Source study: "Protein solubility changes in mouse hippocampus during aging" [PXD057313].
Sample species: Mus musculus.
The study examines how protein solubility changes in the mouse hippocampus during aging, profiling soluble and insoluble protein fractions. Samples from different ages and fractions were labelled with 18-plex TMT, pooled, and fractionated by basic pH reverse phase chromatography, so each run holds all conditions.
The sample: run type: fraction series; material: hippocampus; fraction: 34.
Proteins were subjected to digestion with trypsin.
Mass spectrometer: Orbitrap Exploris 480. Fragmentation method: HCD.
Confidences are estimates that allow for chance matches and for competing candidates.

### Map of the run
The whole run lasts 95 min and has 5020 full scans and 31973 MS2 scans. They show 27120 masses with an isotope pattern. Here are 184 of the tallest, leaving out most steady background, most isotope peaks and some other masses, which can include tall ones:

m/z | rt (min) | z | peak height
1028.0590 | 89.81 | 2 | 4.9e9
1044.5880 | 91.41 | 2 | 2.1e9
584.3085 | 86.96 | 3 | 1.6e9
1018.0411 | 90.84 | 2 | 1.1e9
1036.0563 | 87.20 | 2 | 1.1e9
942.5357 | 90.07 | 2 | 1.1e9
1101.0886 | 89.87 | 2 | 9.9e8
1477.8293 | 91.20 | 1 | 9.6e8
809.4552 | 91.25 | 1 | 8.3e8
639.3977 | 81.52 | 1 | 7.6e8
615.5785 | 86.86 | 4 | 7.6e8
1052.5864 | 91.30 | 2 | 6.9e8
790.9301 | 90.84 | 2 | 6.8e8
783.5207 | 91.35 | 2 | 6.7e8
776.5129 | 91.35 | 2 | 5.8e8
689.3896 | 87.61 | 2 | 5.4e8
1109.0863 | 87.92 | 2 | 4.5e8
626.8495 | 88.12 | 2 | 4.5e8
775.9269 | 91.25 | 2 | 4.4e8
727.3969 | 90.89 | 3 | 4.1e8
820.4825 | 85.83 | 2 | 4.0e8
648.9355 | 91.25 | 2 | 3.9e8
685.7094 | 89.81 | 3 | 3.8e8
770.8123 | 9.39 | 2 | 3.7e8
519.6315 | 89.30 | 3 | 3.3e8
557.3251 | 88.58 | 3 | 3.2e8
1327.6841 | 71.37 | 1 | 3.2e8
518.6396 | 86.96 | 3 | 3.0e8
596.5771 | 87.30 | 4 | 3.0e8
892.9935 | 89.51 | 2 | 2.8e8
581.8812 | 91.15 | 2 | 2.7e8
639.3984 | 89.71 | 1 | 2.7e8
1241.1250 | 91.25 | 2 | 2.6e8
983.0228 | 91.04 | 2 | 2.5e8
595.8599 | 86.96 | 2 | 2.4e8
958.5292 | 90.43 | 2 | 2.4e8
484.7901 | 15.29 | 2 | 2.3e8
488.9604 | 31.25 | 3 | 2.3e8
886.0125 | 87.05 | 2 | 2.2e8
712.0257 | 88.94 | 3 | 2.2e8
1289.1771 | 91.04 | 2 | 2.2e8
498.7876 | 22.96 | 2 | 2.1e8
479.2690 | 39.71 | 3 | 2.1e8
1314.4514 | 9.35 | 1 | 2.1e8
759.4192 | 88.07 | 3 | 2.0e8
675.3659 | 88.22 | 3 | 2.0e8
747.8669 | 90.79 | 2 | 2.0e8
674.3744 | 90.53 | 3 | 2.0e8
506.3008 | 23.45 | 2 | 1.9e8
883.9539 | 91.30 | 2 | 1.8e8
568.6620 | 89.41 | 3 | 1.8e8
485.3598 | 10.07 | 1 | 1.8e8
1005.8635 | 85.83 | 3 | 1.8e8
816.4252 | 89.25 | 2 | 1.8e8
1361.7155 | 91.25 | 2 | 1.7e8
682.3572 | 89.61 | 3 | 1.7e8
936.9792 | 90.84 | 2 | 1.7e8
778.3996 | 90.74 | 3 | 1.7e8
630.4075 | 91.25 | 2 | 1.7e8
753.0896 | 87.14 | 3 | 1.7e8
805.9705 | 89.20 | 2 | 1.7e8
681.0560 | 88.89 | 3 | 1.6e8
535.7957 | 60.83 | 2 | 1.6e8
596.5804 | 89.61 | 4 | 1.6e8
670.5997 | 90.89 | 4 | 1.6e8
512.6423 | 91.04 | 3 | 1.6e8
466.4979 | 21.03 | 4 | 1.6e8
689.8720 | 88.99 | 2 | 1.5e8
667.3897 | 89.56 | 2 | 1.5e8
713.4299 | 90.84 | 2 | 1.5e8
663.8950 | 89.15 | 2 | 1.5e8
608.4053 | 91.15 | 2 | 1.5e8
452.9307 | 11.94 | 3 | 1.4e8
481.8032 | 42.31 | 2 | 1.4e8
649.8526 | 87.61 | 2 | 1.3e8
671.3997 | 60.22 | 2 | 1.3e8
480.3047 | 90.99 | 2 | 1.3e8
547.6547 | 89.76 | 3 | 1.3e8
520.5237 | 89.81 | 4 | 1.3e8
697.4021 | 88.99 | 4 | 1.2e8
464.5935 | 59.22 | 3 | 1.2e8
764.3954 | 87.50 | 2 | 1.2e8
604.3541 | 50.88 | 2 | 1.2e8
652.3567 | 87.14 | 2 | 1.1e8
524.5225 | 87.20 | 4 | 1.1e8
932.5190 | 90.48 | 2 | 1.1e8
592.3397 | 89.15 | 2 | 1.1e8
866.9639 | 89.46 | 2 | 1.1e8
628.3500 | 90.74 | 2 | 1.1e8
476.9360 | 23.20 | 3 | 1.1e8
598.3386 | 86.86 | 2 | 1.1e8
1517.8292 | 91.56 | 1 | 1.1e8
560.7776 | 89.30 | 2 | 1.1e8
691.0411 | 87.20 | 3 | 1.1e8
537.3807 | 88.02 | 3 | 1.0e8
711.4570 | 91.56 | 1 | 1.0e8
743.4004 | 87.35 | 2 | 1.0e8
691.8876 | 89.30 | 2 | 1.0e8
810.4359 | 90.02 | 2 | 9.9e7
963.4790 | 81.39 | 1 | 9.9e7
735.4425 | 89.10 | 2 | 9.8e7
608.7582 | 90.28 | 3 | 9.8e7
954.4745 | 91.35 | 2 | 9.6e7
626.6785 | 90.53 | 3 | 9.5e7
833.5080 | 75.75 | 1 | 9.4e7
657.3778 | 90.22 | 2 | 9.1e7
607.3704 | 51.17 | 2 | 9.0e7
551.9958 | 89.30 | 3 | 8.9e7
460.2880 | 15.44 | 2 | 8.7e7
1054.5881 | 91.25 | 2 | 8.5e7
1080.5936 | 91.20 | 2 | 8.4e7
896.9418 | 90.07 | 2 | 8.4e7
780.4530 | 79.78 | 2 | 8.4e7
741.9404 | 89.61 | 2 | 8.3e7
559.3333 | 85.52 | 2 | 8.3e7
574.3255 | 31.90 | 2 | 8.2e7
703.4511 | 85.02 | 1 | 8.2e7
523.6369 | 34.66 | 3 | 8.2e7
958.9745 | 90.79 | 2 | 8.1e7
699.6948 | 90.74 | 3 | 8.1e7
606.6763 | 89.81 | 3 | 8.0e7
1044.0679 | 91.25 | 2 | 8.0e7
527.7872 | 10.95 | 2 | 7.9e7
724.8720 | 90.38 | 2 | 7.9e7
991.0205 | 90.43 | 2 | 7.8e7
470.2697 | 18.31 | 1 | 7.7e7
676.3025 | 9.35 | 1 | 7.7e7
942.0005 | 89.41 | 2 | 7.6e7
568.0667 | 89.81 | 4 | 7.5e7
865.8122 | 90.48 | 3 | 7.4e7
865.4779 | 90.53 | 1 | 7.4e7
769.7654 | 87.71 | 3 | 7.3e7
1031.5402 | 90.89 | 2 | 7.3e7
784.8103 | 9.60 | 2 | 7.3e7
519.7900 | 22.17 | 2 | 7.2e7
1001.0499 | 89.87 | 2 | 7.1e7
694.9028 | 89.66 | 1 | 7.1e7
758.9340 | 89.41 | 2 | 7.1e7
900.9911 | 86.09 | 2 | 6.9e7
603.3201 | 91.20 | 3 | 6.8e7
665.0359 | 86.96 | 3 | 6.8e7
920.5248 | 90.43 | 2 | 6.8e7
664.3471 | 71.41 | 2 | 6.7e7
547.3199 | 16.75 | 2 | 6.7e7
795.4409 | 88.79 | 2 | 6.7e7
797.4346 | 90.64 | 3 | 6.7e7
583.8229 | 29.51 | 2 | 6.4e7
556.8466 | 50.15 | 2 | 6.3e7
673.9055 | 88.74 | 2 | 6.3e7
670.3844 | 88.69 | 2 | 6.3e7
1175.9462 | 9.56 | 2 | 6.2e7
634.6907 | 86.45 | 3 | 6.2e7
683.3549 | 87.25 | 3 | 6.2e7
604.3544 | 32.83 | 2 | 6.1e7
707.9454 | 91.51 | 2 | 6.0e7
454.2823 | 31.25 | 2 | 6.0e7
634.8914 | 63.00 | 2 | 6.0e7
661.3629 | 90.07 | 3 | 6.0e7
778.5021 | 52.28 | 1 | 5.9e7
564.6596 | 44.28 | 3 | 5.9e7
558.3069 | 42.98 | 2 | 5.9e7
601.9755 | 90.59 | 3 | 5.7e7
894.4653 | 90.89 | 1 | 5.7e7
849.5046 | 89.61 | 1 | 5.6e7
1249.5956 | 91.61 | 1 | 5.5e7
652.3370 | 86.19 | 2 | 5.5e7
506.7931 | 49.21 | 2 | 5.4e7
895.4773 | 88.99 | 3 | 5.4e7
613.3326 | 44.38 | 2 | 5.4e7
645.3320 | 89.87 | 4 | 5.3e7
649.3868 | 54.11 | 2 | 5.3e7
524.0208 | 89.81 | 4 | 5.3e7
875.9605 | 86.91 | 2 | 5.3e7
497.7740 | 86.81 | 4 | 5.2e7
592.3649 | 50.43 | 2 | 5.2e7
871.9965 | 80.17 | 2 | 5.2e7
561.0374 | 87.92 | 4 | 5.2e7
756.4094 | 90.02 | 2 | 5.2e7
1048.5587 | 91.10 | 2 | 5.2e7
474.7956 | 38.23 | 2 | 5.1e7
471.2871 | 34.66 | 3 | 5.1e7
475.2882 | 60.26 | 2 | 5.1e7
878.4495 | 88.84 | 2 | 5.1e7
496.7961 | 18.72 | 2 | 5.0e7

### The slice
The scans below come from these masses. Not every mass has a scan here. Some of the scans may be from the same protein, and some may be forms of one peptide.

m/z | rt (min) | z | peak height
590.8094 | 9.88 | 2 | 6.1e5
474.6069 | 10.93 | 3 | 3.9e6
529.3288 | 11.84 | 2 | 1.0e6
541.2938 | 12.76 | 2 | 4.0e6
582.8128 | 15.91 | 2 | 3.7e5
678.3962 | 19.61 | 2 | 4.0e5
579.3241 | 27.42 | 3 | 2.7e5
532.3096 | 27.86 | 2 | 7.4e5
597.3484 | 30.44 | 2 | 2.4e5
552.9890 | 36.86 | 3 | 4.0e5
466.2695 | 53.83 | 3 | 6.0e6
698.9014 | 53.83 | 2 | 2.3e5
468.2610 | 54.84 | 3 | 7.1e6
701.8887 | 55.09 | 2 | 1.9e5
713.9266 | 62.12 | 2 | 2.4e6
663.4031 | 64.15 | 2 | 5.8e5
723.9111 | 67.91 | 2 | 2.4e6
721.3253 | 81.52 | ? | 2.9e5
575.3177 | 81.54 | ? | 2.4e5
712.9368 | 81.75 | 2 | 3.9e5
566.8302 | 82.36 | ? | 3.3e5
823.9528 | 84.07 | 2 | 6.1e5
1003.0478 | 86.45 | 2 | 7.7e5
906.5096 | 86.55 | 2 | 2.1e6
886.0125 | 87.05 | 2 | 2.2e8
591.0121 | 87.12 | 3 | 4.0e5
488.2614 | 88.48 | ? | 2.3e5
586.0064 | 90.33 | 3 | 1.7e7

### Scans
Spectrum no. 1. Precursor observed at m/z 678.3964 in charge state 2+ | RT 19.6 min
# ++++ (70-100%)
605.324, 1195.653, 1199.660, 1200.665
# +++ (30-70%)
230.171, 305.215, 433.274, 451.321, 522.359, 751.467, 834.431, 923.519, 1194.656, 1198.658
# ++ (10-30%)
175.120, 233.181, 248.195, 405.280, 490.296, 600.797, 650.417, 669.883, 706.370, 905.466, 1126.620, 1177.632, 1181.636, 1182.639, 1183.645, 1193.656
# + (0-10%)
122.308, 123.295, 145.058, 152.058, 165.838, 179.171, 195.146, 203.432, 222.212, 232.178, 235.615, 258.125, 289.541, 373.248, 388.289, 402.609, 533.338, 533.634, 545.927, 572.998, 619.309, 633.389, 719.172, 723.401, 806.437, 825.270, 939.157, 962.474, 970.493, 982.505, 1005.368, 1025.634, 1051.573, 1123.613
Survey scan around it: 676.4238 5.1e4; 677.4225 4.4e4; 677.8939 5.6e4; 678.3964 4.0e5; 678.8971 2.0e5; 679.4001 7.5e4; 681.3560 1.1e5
Peaks accounted for:
451.321,y1
522.359,y2
650.417,y3
751.467,y4
923.519,y6
433.274,b1
490.296,b2
605.324,b3
706.370,b4
834.431,b5
905.466,b6
633.389,y3-NH3
405.280,a1
806.437,a5
669.883,parent-NH3^2
305.215,tag ion
Suggested sequence: [TMTpro]-QGDTQAK[TMTpro], 99%

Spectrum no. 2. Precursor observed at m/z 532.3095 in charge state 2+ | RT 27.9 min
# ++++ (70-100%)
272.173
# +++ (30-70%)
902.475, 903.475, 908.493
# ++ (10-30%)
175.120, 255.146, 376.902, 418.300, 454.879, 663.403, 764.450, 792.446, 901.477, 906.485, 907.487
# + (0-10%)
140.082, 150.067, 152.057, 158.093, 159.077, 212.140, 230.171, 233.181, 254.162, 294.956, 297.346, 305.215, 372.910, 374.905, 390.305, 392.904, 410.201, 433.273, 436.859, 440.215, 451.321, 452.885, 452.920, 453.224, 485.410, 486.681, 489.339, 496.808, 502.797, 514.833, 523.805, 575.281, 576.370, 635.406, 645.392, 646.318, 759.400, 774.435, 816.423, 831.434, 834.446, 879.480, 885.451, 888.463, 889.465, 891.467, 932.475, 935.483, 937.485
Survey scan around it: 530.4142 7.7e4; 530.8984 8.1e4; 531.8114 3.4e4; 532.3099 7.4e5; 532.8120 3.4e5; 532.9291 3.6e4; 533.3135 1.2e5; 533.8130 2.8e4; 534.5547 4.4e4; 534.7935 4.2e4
Peaks accounted for:
175.120,y1
272.173,y2
575.281,y5
646.318,y6
418.300,b1
489.339,b2
576.370,b3
663.403,b4
792.446,b5
158.093,y1-NH3
254.162,y2-H2O
255.146,y2-NH3
645.392,b4-H2O
774.435,b5-H2O
390.305,a1
635.406,a4
764.450,a5
159.077,internal-AS
305.215,tag ion
Suggested sequence: [TMTpro]-LASSEPR, 99%

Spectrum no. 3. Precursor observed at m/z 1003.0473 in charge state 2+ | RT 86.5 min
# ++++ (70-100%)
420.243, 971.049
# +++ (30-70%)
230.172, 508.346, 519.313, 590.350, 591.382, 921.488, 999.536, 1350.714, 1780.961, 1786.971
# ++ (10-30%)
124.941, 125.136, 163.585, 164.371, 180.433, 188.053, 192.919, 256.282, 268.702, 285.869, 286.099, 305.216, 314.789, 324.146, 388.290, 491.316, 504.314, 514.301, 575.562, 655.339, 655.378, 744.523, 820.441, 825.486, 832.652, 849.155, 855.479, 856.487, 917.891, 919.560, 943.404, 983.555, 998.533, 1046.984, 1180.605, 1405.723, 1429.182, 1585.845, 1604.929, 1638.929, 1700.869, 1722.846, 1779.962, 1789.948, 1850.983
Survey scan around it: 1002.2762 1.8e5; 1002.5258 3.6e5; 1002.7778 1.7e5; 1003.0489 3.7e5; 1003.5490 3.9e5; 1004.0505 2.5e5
Peaks accounted for:
508.346,y2
655.378,y3
825.486,y5
983.555,y7
1585.845,y13
420.243,b1
519.313,b2
590.350,b3
820.441,b5
921.488,b6
1180.605,b9
1350.714,b11
591.382,y3-CH4SO
919.560,y7-CH4SO
491.316,a2
971.049,parent-CH4SO^2
305.216,tag ion
Suggested sequence: [TMTpro]-DVATETTGTGIM[Oxidation]GK[TMTpro], 99%

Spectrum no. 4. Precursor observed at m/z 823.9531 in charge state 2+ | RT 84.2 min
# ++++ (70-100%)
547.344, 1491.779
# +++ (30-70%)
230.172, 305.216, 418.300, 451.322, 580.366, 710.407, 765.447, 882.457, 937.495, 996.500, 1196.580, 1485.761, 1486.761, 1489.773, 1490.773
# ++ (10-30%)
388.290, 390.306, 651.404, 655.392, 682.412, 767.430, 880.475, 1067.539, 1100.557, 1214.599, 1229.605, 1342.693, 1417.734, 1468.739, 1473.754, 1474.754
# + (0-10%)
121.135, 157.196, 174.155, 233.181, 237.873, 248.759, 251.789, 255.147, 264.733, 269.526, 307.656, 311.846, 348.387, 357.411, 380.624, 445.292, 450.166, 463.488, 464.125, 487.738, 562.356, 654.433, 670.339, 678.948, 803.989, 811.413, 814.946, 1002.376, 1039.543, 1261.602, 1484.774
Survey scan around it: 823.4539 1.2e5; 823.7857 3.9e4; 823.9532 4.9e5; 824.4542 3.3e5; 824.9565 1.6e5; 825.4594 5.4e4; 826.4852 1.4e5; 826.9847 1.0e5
Peaks accounted for:
451.322,y1
580.366,y2
651.404,y3
765.447,y4
880.475,y5
937.495,y6
1100.557,y7
1229.605,y8
418.300,b1
547.344,b2
710.407,b3
767.430,b4
882.457,b5
996.500,b6
1067.539,b7
1196.580,b8
562.356,y2-H2O
390.306,a1
682.412,a3
1039.543,a7
814.946,parent-H2O^2
450.166,internal-YGDN
305.216,tag ion
Suggested sequence: [TMTpro]-LEYGDNAEK[TMTpro], 99%

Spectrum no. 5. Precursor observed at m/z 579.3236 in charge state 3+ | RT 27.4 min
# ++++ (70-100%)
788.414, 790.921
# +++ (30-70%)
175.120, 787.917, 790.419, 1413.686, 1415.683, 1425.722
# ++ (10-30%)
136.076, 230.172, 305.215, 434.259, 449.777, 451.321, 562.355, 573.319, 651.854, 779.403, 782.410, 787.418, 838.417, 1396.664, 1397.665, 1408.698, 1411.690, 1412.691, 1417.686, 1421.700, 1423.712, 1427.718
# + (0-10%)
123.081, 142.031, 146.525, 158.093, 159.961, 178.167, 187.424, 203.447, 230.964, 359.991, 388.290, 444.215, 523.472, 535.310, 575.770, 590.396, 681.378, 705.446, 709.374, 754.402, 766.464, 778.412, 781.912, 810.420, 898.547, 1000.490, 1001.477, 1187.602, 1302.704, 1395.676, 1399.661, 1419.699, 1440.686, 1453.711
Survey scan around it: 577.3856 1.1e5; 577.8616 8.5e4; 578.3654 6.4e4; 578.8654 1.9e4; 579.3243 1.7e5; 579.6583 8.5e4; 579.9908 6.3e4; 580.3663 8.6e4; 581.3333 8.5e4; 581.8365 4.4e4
Peaks accounted for:
175.120,y1
898.547,y4
449.777,y4^2
1302.704,y8
651.854,y8^2
434.259,b1
535.310,b2
709.374,b4
838.417,b5
1001.477,b6
158.093,y1-NH3
590.396,y2-NH3
681.378,a4
810.420,a5
573.319,parent-H2O^3
136.076,imm Y
305.215,tag ion
Suggested sequence: [TMTpro]-ETSSEYQK[TMTpro]R, 99%

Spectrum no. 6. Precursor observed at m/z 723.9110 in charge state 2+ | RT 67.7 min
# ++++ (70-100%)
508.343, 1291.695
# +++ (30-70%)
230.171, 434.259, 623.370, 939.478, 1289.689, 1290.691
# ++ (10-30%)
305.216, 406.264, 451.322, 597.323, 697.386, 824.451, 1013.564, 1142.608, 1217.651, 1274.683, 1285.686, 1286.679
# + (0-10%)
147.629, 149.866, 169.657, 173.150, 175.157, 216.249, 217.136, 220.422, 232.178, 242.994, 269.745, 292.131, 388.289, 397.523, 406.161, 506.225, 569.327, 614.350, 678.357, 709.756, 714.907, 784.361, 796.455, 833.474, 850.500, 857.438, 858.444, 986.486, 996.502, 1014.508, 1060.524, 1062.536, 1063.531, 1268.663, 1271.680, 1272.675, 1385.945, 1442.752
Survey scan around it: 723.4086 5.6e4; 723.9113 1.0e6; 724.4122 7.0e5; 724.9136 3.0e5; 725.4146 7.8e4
Peaks accounted for:
451.322,y1
508.343,y2
623.370,y3
850.500,y5
1013.564,y6
434.259,b1
597.323,b2
824.451,b4
939.478,b5
996.502,b6
833.474,y5-NH3
406.264,a1
569.327,a2
796.455,a4
714.907,parent-H2O^2
506.225,internal-YIND
305.216,tag ion
Suggested sequence: [TMTpro]-EYINDGK[TMTpro], 25%

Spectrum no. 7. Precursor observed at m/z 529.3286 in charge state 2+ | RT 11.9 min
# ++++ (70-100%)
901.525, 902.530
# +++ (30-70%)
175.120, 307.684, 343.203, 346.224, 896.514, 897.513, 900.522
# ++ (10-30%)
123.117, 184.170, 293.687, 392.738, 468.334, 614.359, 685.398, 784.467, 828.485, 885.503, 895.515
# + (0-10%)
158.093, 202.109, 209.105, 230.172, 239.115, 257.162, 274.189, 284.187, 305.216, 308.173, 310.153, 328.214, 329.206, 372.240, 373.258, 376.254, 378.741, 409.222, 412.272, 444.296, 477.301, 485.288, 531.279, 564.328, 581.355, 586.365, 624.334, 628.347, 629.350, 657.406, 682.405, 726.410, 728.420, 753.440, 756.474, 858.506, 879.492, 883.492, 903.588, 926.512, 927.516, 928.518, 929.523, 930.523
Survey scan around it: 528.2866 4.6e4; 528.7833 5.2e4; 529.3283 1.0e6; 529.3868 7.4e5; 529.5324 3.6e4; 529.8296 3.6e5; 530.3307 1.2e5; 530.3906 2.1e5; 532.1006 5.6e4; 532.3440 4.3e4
Peaks accounted for:
175.120,y1
274.189,y2
373.258,y3
444.296,y4
581.355,y5
682.405,y6
376.254,b1
477.301,b2
614.359,b3
685.398,b4
343.203,b4^2
784.467,b5
392.738,b5^2
158.093,y1-NH3
257.162,y2-NH3
564.328,y5-NH3
586.365,a3
657.406,a4
756.474,a5
308.173,internal-HAV
310.153,internal-THA
409.222,internal-THAV
305.216,tag ion
Suggested sequence: [TMTpro]-ATHAVVR, 99%

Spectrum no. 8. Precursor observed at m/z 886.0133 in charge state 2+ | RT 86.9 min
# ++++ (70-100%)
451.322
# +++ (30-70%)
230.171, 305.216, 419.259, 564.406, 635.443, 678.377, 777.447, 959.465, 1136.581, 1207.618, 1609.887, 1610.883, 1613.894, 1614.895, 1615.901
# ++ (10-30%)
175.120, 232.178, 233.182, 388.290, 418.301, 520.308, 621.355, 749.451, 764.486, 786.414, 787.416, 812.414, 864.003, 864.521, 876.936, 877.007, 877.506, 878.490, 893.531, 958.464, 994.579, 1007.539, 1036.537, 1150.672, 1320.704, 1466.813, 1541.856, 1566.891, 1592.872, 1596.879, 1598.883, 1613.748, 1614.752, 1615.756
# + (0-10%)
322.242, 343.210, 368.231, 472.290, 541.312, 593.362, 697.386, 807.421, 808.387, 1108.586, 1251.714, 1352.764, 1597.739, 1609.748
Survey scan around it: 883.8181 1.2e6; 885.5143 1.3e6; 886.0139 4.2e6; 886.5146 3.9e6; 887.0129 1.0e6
Peaks accounted for:
451.322,y1
564.406,y2
635.443,y3
764.486,y4
893.531,y5
994.579,y6
1150.672,y8
1251.714,y9
1352.764,y10
419.259,b1
520.308,b2
621.355,b3
678.377,b4
777.447,b5
878.490,b6
1007.539,b7
1136.581,b8
1207.618,b9
1320.704,b10
593.362,a3
749.451,a5
1108.586,a8
877.007,parent-H2O^2
877.506,parent-NH3^2
305.216,tag ion
Suggested sequence: [TMTpro]-NTTGVTEEALK[TMTpro], 99%

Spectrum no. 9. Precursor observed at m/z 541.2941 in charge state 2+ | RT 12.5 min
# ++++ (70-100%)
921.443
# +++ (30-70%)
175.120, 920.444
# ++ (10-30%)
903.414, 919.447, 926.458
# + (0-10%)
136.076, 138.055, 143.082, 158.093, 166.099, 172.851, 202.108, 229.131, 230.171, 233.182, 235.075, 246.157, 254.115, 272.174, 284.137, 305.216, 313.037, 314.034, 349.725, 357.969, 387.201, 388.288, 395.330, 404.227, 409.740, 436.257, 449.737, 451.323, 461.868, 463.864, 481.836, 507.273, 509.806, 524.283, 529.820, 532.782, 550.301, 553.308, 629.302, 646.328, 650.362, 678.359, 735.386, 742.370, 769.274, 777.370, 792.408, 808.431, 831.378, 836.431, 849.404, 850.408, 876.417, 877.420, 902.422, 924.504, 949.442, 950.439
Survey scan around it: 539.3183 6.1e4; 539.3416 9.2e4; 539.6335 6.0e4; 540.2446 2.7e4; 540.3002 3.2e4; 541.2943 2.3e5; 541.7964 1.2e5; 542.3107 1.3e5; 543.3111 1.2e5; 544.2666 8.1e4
Peaks accounted for:
175.120,y1
246.157,y2
404.227,y4
646.328,y6
436.257,b1
550.301,b2
678.359,b3
735.386,b4
836.431,b5
158.093,y1-NH3
229.131,y2-NH3
387.201,y4-NH3
629.302,y6-NH3
650.362,a3
808.431,a5
532.782,parent-NH3^2
305.216,tag ion
Suggested sequence: [TMTpro]-MNQGTAR, 99%

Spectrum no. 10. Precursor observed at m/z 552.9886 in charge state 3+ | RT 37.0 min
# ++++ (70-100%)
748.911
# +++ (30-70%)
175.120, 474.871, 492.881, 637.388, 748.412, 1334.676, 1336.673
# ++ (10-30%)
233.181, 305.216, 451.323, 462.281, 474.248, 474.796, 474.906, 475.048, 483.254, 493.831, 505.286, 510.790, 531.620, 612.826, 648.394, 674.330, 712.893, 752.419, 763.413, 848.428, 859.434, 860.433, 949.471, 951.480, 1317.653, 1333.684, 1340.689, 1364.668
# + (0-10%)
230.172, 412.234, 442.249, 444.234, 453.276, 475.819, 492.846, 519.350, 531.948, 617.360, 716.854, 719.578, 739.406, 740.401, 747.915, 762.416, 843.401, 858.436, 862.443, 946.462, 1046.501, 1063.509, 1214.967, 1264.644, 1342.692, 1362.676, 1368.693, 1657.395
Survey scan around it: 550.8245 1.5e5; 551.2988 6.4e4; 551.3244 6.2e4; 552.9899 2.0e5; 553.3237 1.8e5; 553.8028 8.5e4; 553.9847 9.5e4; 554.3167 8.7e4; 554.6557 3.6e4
Peaks accounted for:
451.323,y1
637.388,y3
752.419,y4
505.286,y6^2
519.350,b2
648.394,b3
453.276,b5^2
510.790,b6^2
305.216,tag ion
Suggested sequence: [TMTpro]-TIETRDGEK[TMTpro], 98%

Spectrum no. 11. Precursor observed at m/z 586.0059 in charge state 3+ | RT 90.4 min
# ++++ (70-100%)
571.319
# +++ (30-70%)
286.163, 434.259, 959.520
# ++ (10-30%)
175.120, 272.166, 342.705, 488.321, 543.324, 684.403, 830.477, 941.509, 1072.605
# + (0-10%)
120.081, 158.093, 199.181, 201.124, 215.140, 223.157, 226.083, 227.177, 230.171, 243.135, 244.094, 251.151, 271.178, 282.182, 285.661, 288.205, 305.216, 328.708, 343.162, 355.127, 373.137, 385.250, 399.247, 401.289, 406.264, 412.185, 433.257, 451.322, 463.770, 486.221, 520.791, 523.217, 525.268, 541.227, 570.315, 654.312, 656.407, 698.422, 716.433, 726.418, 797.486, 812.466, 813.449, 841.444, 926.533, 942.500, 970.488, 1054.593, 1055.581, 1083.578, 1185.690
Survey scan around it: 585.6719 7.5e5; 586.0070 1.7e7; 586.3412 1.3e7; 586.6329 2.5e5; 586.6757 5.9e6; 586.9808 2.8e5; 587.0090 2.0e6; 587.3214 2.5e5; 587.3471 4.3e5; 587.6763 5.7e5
Peaks accounted for:
175.120,y1
288.205,y2
401.289,y3
488.321,y4
716.433,y6
830.477,y7
959.520,y8
1072.605,y9
1185.690,y10
434.259,b1
571.319,b2
286.163,b2^2
684.403,b3
342.705,b3^2
797.486,b4
399.247,b4^2
926.533,b5
463.770,b5^2
520.791,b6^2
158.093,y1-NH3
271.178,y2-NH3
698.422,y6-H2O
812.466,y7-H2O
813.449,y7-NH3
941.509,y8-H2O
942.500,y8-NH3
1054.593,y9-H2O
1055.581,y9-NH3
406.264,a1
543.324,a2
656.407,a3
199.181,internal-LI-CO
201.124,internal-SI
215.140,internal-IE-CO
223.157,internal-HL-CO
226.083,internal-EN-H2O
227.177,internal-LI
243.135,internal-IE
244.094,internal-EN
251.151,internal-HL
343.162,internal-NEV
355.127,internal-ENE-H2O
373.137,internal-ENE
486.221,internal-IENE
305.216,tag ion
Suggested sequence: [TMTpro]-EHLIENEVSILR, 99%

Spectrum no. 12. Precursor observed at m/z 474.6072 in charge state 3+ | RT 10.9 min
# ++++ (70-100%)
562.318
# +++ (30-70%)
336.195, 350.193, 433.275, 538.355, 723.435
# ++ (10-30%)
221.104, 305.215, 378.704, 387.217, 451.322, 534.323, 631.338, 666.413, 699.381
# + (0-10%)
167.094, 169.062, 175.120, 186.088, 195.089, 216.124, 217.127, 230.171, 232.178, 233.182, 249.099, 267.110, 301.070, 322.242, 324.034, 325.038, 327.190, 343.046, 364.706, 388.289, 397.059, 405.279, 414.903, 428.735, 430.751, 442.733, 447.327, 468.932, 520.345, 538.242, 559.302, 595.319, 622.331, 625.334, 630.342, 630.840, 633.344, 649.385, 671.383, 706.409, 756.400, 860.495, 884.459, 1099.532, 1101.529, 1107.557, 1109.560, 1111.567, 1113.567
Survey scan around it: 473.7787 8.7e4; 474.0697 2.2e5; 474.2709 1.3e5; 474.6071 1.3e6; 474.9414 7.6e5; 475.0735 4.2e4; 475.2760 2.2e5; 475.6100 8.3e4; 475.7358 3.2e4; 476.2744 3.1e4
Peaks accounted for:
451.322,y1
538.355,y2
666.413,y3
723.435,y4
860.495,y5
430.751,y5^2
433.275,b1
562.318,b2
699.381,b3
350.193,b3^2
756.400,b4
378.704,b4^2
884.459,b5
442.733,b5^2
520.345,y2-H2O
649.385,y3-NH3
706.409,y4-NH3
405.279,a1
534.323,a2
671.383,a3
468.932,parent-NH3^3
167.094,internal-HG-CO
186.088,internal-GQ
195.089,internal-HG
249.099,internal-EH-H2O
267.110,internal-EH
305.215,tag ion
Suggested sequence: [TMTpro]-QEHGQSK[TMTpro], 99%

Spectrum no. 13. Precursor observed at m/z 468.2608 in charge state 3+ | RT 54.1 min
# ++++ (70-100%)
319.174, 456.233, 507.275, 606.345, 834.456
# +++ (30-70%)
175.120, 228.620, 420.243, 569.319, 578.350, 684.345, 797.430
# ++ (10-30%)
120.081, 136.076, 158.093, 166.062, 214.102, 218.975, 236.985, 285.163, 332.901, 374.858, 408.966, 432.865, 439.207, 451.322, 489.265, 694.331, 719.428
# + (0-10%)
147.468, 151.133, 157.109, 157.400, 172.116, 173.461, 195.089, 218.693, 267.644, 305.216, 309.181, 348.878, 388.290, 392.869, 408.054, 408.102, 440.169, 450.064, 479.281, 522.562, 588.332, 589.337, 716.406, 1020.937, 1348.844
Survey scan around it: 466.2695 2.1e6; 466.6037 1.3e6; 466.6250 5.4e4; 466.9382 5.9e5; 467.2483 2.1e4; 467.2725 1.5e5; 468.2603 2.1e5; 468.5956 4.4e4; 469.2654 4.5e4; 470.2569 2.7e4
Peaks accounted for:
175.120,y1
319.174,y3
456.233,y4
228.620,y4^2
569.319,y5
285.163,y5^2
684.345,y6
797.430,y7
420.243,b1
507.275,b2
606.345,b3
719.428,b4
834.456,b5
157.109,y1-H2O
158.093,y1-NH3
439.207,y4-NH3
489.265,b2-H2O
588.332,b3-H2O
479.281,a2
578.350,a3
195.089,internal-HG
305.216,tag ion
Suggested sequence: [TMTpro]-DSVLDIHGSR, 99%

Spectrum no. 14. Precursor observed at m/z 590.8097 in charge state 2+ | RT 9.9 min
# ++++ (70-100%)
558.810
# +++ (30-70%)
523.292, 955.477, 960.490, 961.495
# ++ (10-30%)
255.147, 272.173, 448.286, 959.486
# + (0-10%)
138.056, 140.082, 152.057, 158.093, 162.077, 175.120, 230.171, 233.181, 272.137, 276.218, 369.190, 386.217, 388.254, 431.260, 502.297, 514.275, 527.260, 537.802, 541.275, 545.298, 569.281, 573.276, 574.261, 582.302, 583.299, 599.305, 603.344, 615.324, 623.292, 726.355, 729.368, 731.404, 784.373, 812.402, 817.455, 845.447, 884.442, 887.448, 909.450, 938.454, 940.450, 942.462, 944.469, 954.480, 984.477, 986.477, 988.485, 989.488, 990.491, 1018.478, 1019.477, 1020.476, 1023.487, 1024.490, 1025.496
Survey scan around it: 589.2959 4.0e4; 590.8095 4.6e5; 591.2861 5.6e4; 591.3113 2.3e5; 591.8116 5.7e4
Peaks accounted for:
175.120,y1
272.173,y2
386.217,y3
514.275,y4
615.324,y5
729.368,y6
909.450,b5
158.093,y1-NH3
255.147,y2-NH3
369.190,y3-NH3
502.297,b2-CH4SO
603.344,b3-CH4SO
731.404,b4-CH4SO
845.447,b5-CH4SO
988.485,b6-H2O
558.810,parent-CH4SO^2
582.302,parent-NH3^2
Suggested sequence: [TMTpro]-M[Oxidation]NTQNPR, 90%

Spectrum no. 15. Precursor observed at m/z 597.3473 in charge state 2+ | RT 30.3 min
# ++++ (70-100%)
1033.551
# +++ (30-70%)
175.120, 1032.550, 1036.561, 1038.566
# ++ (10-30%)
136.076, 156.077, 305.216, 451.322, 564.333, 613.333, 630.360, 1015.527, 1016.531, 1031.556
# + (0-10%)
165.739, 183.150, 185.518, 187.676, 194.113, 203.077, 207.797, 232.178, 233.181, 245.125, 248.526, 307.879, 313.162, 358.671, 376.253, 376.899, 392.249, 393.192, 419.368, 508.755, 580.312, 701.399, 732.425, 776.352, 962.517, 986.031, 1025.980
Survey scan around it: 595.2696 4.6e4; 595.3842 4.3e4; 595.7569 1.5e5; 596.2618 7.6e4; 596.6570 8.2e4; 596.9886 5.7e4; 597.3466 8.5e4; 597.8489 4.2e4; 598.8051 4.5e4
Peaks accounted for:
175.120,y1
630.360,y6
701.399,y7
392.249,b1
564.333,b3
732.425,b5
245.125,y2-NH3
613.333,y6-NH3
305.216,tag ion
Suggested sequence: [TMTpro]-STAPASLSR, 80%

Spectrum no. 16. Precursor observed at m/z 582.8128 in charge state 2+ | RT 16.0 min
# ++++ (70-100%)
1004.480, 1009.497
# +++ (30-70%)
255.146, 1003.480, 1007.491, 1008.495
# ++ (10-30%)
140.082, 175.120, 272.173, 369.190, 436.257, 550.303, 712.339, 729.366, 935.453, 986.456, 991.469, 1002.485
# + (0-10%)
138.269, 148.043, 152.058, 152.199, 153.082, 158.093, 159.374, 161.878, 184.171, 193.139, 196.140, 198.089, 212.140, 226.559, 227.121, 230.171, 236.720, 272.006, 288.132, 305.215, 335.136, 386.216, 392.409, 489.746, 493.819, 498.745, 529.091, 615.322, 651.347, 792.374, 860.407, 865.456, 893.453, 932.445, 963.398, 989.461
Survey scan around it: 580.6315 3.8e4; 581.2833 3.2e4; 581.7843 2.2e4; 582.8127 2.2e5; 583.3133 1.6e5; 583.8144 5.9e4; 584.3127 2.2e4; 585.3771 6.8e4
Against scan 14, the neutral mass is about 15.99 Da lighter. Recurring here: scan 14's y1, y2, y3, y5 and y6. Moved by the same mass: that scan's b5 to 893.453.
Peaks accounted for:
175.120,y1
272.173,y2
386.216,y3
615.322,y5
729.366,y6
436.257,b1
550.303,b2
651.347,b3
893.453,b5
158.093,y1-NH3
255.146,y2-NH3
369.190,y3-NH3
712.339,y6-NH3
865.456,a5
305.215,tag ion
Suggested sequence: [TMTpro]-MNTQNPR, 99%

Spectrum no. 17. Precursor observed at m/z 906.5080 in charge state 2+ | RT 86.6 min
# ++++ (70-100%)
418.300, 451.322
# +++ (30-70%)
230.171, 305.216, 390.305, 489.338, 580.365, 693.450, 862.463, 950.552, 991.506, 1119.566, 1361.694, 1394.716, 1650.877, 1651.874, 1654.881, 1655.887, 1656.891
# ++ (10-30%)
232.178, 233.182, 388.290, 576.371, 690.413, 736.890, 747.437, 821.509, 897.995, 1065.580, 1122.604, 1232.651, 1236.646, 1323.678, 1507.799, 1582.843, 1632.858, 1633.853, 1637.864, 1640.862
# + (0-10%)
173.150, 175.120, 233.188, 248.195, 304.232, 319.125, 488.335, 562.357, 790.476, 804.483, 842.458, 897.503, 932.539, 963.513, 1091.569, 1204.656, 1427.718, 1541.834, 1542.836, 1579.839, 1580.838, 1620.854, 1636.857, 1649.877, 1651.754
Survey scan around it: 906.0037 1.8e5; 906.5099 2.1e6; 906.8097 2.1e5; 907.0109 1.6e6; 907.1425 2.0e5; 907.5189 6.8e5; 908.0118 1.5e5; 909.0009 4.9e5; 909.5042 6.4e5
Peaks accounted for:
451.322,y1
580.365,y2
693.450,y3
821.509,y4
950.552,y5
1065.580,y6
1122.604,y7
1236.646,y8
1323.678,y9
1394.716,y10
418.300,b1
489.338,b2
576.371,b3
690.413,b4
747.437,b5
862.463,b6
991.506,b7
1119.566,b8
1232.651,b9
1361.694,b10
562.357,y2-H2O
804.483,y4-NH3
932.539,y5-H2O
390.305,a1
963.513,a7
1091.569,a8
1204.656,a9
897.503,parent-H2O^2
897.995,parent-NH3^2
305.216,tag ion
Suggested sequence: [TMTpro]-IASNGDEQLEK[TMTpro], 99%

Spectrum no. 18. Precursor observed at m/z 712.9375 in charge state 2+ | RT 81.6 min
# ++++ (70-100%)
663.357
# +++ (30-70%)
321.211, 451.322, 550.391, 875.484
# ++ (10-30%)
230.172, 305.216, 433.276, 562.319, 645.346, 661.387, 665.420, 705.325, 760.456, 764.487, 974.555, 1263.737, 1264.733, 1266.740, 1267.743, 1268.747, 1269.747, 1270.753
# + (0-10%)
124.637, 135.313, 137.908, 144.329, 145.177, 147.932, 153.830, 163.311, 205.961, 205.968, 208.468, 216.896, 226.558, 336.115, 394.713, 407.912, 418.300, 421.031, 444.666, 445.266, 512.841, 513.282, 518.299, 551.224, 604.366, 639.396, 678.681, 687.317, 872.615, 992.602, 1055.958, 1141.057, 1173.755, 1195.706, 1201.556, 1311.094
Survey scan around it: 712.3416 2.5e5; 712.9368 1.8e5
Peaks accounted for:
451.322,y1
550.391,y2
665.420,y3
764.487,y4
992.602,y6
433.276,b1
562.319,b2
661.387,b3
760.456,b4
875.484,b5
974.555,b6
305.216,tag ion
Suggested sequence: [TMTpro]-QEVVDVK[TMTpro], 99%

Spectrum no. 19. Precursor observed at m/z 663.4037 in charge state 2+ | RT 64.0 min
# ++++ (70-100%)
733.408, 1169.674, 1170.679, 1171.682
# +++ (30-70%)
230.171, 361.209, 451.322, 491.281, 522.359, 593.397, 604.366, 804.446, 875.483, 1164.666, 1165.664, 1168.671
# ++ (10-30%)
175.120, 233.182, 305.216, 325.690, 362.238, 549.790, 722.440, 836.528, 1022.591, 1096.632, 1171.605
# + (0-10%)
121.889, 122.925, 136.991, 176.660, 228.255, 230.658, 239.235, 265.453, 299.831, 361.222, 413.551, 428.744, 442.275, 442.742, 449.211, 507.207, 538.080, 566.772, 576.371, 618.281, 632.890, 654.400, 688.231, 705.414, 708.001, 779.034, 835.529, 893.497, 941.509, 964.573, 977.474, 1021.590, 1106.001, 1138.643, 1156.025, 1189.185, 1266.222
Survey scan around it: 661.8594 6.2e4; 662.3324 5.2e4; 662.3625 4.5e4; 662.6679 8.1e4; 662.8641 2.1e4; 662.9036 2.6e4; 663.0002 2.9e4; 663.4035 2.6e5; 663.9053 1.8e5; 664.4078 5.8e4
Peaks accounted for:
451.322,y1
522.359,y2
593.397,y3
722.440,y4
835.529,y5
964.573,y6
362.238,b1
491.281,b2
604.366,b3
733.408,b4
804.446,b5
875.483,b6
705.414,y4-NH3
576.371,a3
654.400,parent-H2O^2
305.216,tag ion
Suggested sequence: [TMTpro]-GELEAAK[TMTpro], 99%

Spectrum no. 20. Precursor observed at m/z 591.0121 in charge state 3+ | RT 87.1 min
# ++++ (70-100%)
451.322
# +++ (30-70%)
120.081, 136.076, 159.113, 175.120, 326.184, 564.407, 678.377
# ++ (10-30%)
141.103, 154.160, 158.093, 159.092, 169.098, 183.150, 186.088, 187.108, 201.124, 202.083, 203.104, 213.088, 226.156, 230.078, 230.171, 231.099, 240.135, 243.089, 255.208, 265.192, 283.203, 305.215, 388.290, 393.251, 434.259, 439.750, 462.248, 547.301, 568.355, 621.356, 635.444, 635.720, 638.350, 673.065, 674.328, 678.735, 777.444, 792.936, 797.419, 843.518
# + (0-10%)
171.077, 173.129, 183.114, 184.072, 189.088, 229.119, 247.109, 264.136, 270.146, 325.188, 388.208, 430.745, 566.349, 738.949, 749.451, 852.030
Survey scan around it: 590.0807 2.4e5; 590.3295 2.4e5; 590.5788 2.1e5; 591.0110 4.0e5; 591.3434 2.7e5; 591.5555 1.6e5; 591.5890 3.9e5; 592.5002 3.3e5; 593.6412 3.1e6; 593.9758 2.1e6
Same neutral mass as scan 8, at another charge and at about the same time. Shared peaks include scan 8's b3, b4, b5, y1, y2 and y3.
Peaks accounted for:
451.322,y1
564.407,y2
635.444,y3
621.356,b3
678.377,b4
777.444,b5
749.451,a5
305.215,tag ion
Suggested sequence: [TMTpro]-NTTGVTEEALK[TMTpro], 99%

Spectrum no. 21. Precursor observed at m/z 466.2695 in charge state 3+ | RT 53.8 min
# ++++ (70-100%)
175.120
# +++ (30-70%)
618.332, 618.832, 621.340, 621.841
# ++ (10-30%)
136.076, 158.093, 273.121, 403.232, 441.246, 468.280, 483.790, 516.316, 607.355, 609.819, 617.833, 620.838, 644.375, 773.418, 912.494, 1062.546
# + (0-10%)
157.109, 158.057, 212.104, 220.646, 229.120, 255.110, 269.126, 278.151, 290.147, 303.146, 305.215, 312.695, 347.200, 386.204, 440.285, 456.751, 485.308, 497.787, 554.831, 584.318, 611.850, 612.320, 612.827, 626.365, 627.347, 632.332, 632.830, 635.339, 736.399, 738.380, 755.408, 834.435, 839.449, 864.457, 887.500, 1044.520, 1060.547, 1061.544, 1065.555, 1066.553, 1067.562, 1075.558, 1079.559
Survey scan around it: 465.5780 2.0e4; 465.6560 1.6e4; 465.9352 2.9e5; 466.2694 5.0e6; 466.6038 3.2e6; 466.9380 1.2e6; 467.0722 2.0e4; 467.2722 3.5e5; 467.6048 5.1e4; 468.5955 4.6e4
Peaks accounted for:
175.120,y1
290.147,y2
403.232,y3
516.316,y4
644.375,y5
773.418,y6
468.280,b1
312.695,b2^2
441.246,b4^2
497.787,b5^2
611.850,b7^2
157.109,y1-H2O
158.093,y1-NH3
273.121,y2-NH3
386.204,y3-NH3
626.365,y5-H2O
627.347,y5-NH3
755.408,y6-H2O
912.494,y7-NH3
456.751,y7-NH3^2
607.355,b2-NH3
736.399,b3-NH3
864.457,b4-NH3
440.285,a1
229.120,internal-LD
136.076,imm Y
305.215,tag ion
Suggested sequence: [TMTpro]-YREQLLDR, 99%

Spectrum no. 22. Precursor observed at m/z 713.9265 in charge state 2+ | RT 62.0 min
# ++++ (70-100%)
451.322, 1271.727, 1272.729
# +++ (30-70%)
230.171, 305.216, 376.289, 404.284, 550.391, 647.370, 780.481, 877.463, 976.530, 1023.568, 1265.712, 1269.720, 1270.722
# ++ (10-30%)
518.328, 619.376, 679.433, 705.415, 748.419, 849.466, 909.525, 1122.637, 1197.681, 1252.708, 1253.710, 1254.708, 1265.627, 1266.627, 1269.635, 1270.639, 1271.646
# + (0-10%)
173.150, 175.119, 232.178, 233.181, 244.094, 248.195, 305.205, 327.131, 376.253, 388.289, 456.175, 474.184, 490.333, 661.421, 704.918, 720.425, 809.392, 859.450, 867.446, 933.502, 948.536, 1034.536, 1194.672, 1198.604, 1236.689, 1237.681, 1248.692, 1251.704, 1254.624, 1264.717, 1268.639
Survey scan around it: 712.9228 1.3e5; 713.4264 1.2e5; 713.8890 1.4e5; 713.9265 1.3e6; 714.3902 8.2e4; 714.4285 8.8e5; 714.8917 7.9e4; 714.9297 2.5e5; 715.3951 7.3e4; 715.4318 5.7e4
Peaks accounted for:
451.322,y1
550.391,y2
679.433,y3
780.481,y4
909.525,y5
1023.568,y6
404.284,b1
518.328,b2
647.370,b3
748.419,b4
877.463,b5
976.530,b6
661.421,y3-H2O
859.450,b5-H2O
376.289,a1
490.333,a2
619.376,a3
720.425,a4
849.466,a5
948.536,a6
704.918,parent-H2O^2
705.415,parent-NH3^2
244.094,internal-NE
474.184,internal-NETE
305.216,tag ion
Suggested sequence: [TMTpro]-VNETEVK[TMTpro], 99%

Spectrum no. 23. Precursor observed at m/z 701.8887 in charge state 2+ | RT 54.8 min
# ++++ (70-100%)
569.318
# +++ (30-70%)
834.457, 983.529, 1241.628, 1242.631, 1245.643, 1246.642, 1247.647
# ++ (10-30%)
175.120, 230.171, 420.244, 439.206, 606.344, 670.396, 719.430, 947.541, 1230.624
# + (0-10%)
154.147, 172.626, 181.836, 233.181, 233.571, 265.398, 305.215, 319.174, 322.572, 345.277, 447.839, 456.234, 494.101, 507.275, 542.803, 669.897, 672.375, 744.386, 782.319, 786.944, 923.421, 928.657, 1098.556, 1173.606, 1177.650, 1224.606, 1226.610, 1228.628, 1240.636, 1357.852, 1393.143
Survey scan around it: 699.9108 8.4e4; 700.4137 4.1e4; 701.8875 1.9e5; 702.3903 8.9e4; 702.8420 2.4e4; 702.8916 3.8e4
The same neutral mass as scan 13, in a different charge state. Shared peaks include scan 13's b2, b3, b4, b5, y1, y3, y4 and y5.
Peaks accounted for:
175.120,y1
319.174,y3
456.234,y4
569.318,y5
983.529,y9
420.244,b1
507.275,b2
606.344,b3
719.430,b4
834.457,b5
947.541,b6
542.803,b7^2
439.206,y4-NH3
305.215,tag ion
Suggested sequence: [TMTpro]-DSVLDIHGSR, 99%

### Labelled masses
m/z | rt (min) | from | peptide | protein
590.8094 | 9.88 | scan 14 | [TMTpro]-M[Oxidation]NTQNPR | Ocrl
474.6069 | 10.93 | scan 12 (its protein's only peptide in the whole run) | [TMTpro]-QEHGQSK[TMTpro] | Purg (rests on one peptide)
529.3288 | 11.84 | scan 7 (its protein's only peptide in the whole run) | [TMTpro]-ATHAVVR | Ddah1 (rests on one peptide)
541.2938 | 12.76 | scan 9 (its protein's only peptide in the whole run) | [TMTpro]-MNQGTAR | Matr3 (rests on one peptide)
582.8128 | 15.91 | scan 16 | [TMTpro]-MNTQNPR | Ocrl
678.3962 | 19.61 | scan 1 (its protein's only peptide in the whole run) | [TMTpro]-QGDTQAK[TMTpro] | Hgs (rests on one peptide)
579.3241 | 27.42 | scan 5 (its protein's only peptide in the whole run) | [TMTpro]-ETSSEYQK[TMTpro]R | Hnmt (rests on one peptide)
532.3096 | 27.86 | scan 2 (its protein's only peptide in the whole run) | [TMTpro]-LASSEPR | Otud7a (or a close relative) (rests on one peptide)
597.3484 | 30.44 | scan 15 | [TMTpro]-STAPASLSR (uncertain) | Nup214, if the peptide is right
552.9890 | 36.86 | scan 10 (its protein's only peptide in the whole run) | [TMTpro]-TIETRDGEK[TMTpro] | Prph (rests on one peptide)
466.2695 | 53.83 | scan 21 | [TMTpro]-YREQLLDR | Chmp6
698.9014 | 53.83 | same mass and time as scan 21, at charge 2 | [TMTpro]-YREQLLDR | Chmp6
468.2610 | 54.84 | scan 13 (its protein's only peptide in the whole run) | [TMTpro]-DSVLDIHGSR | Tnks1bp1 (rests on one peptide)
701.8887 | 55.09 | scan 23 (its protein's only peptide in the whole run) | [TMTpro]-DSVLDIHGSR | Tnks1bp1 (rests on one peptide)
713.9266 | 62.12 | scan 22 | [TMTpro]-VNETEVK[TMTpro] | Map2
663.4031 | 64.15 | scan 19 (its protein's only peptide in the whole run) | [TMTpro]-GELEAAK[TMTpro] | Mapk8ip3 (rests on one peptide)
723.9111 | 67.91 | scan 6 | [TMTpro]-EYINDGK[TMTpro] (only a guess) | -
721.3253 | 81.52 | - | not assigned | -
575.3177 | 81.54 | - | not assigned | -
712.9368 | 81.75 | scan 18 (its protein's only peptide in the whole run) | [TMTpro]-QEVVDVK[TMTpro] | Erap1 (rests on one peptide)
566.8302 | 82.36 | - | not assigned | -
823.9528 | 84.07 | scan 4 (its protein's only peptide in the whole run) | [TMTpro]-LEYGDNAEK[TMTpro] | RTRAF (rests on one peptide)
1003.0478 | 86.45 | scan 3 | [TMTpro]-DVATETTGTGIM[Oxidation]GK[TMTpro] | Ocrl
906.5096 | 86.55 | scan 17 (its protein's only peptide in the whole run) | [TMTpro]-IASNGDEQLEK[TMTpro] | Rabgap1l (rests on one peptide)
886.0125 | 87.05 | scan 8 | [TMTpro]-NTTGVTEEALK[TMTpro] | Sptan1
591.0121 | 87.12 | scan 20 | [TMTpro]-NTTGVTEEALK[TMTpro] | Sptan1
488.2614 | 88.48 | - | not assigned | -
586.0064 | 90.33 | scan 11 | [TMTpro]-EHLIENEVSILR | Dclk2

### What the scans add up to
- Scans 3, 14 and 16: 2 peptides of Inositol polyphosphate 5-phosphatase OCRL (Ocrl, Q6NVF0). These scans cover residues 163-169 and 337-350 of its 900 residues.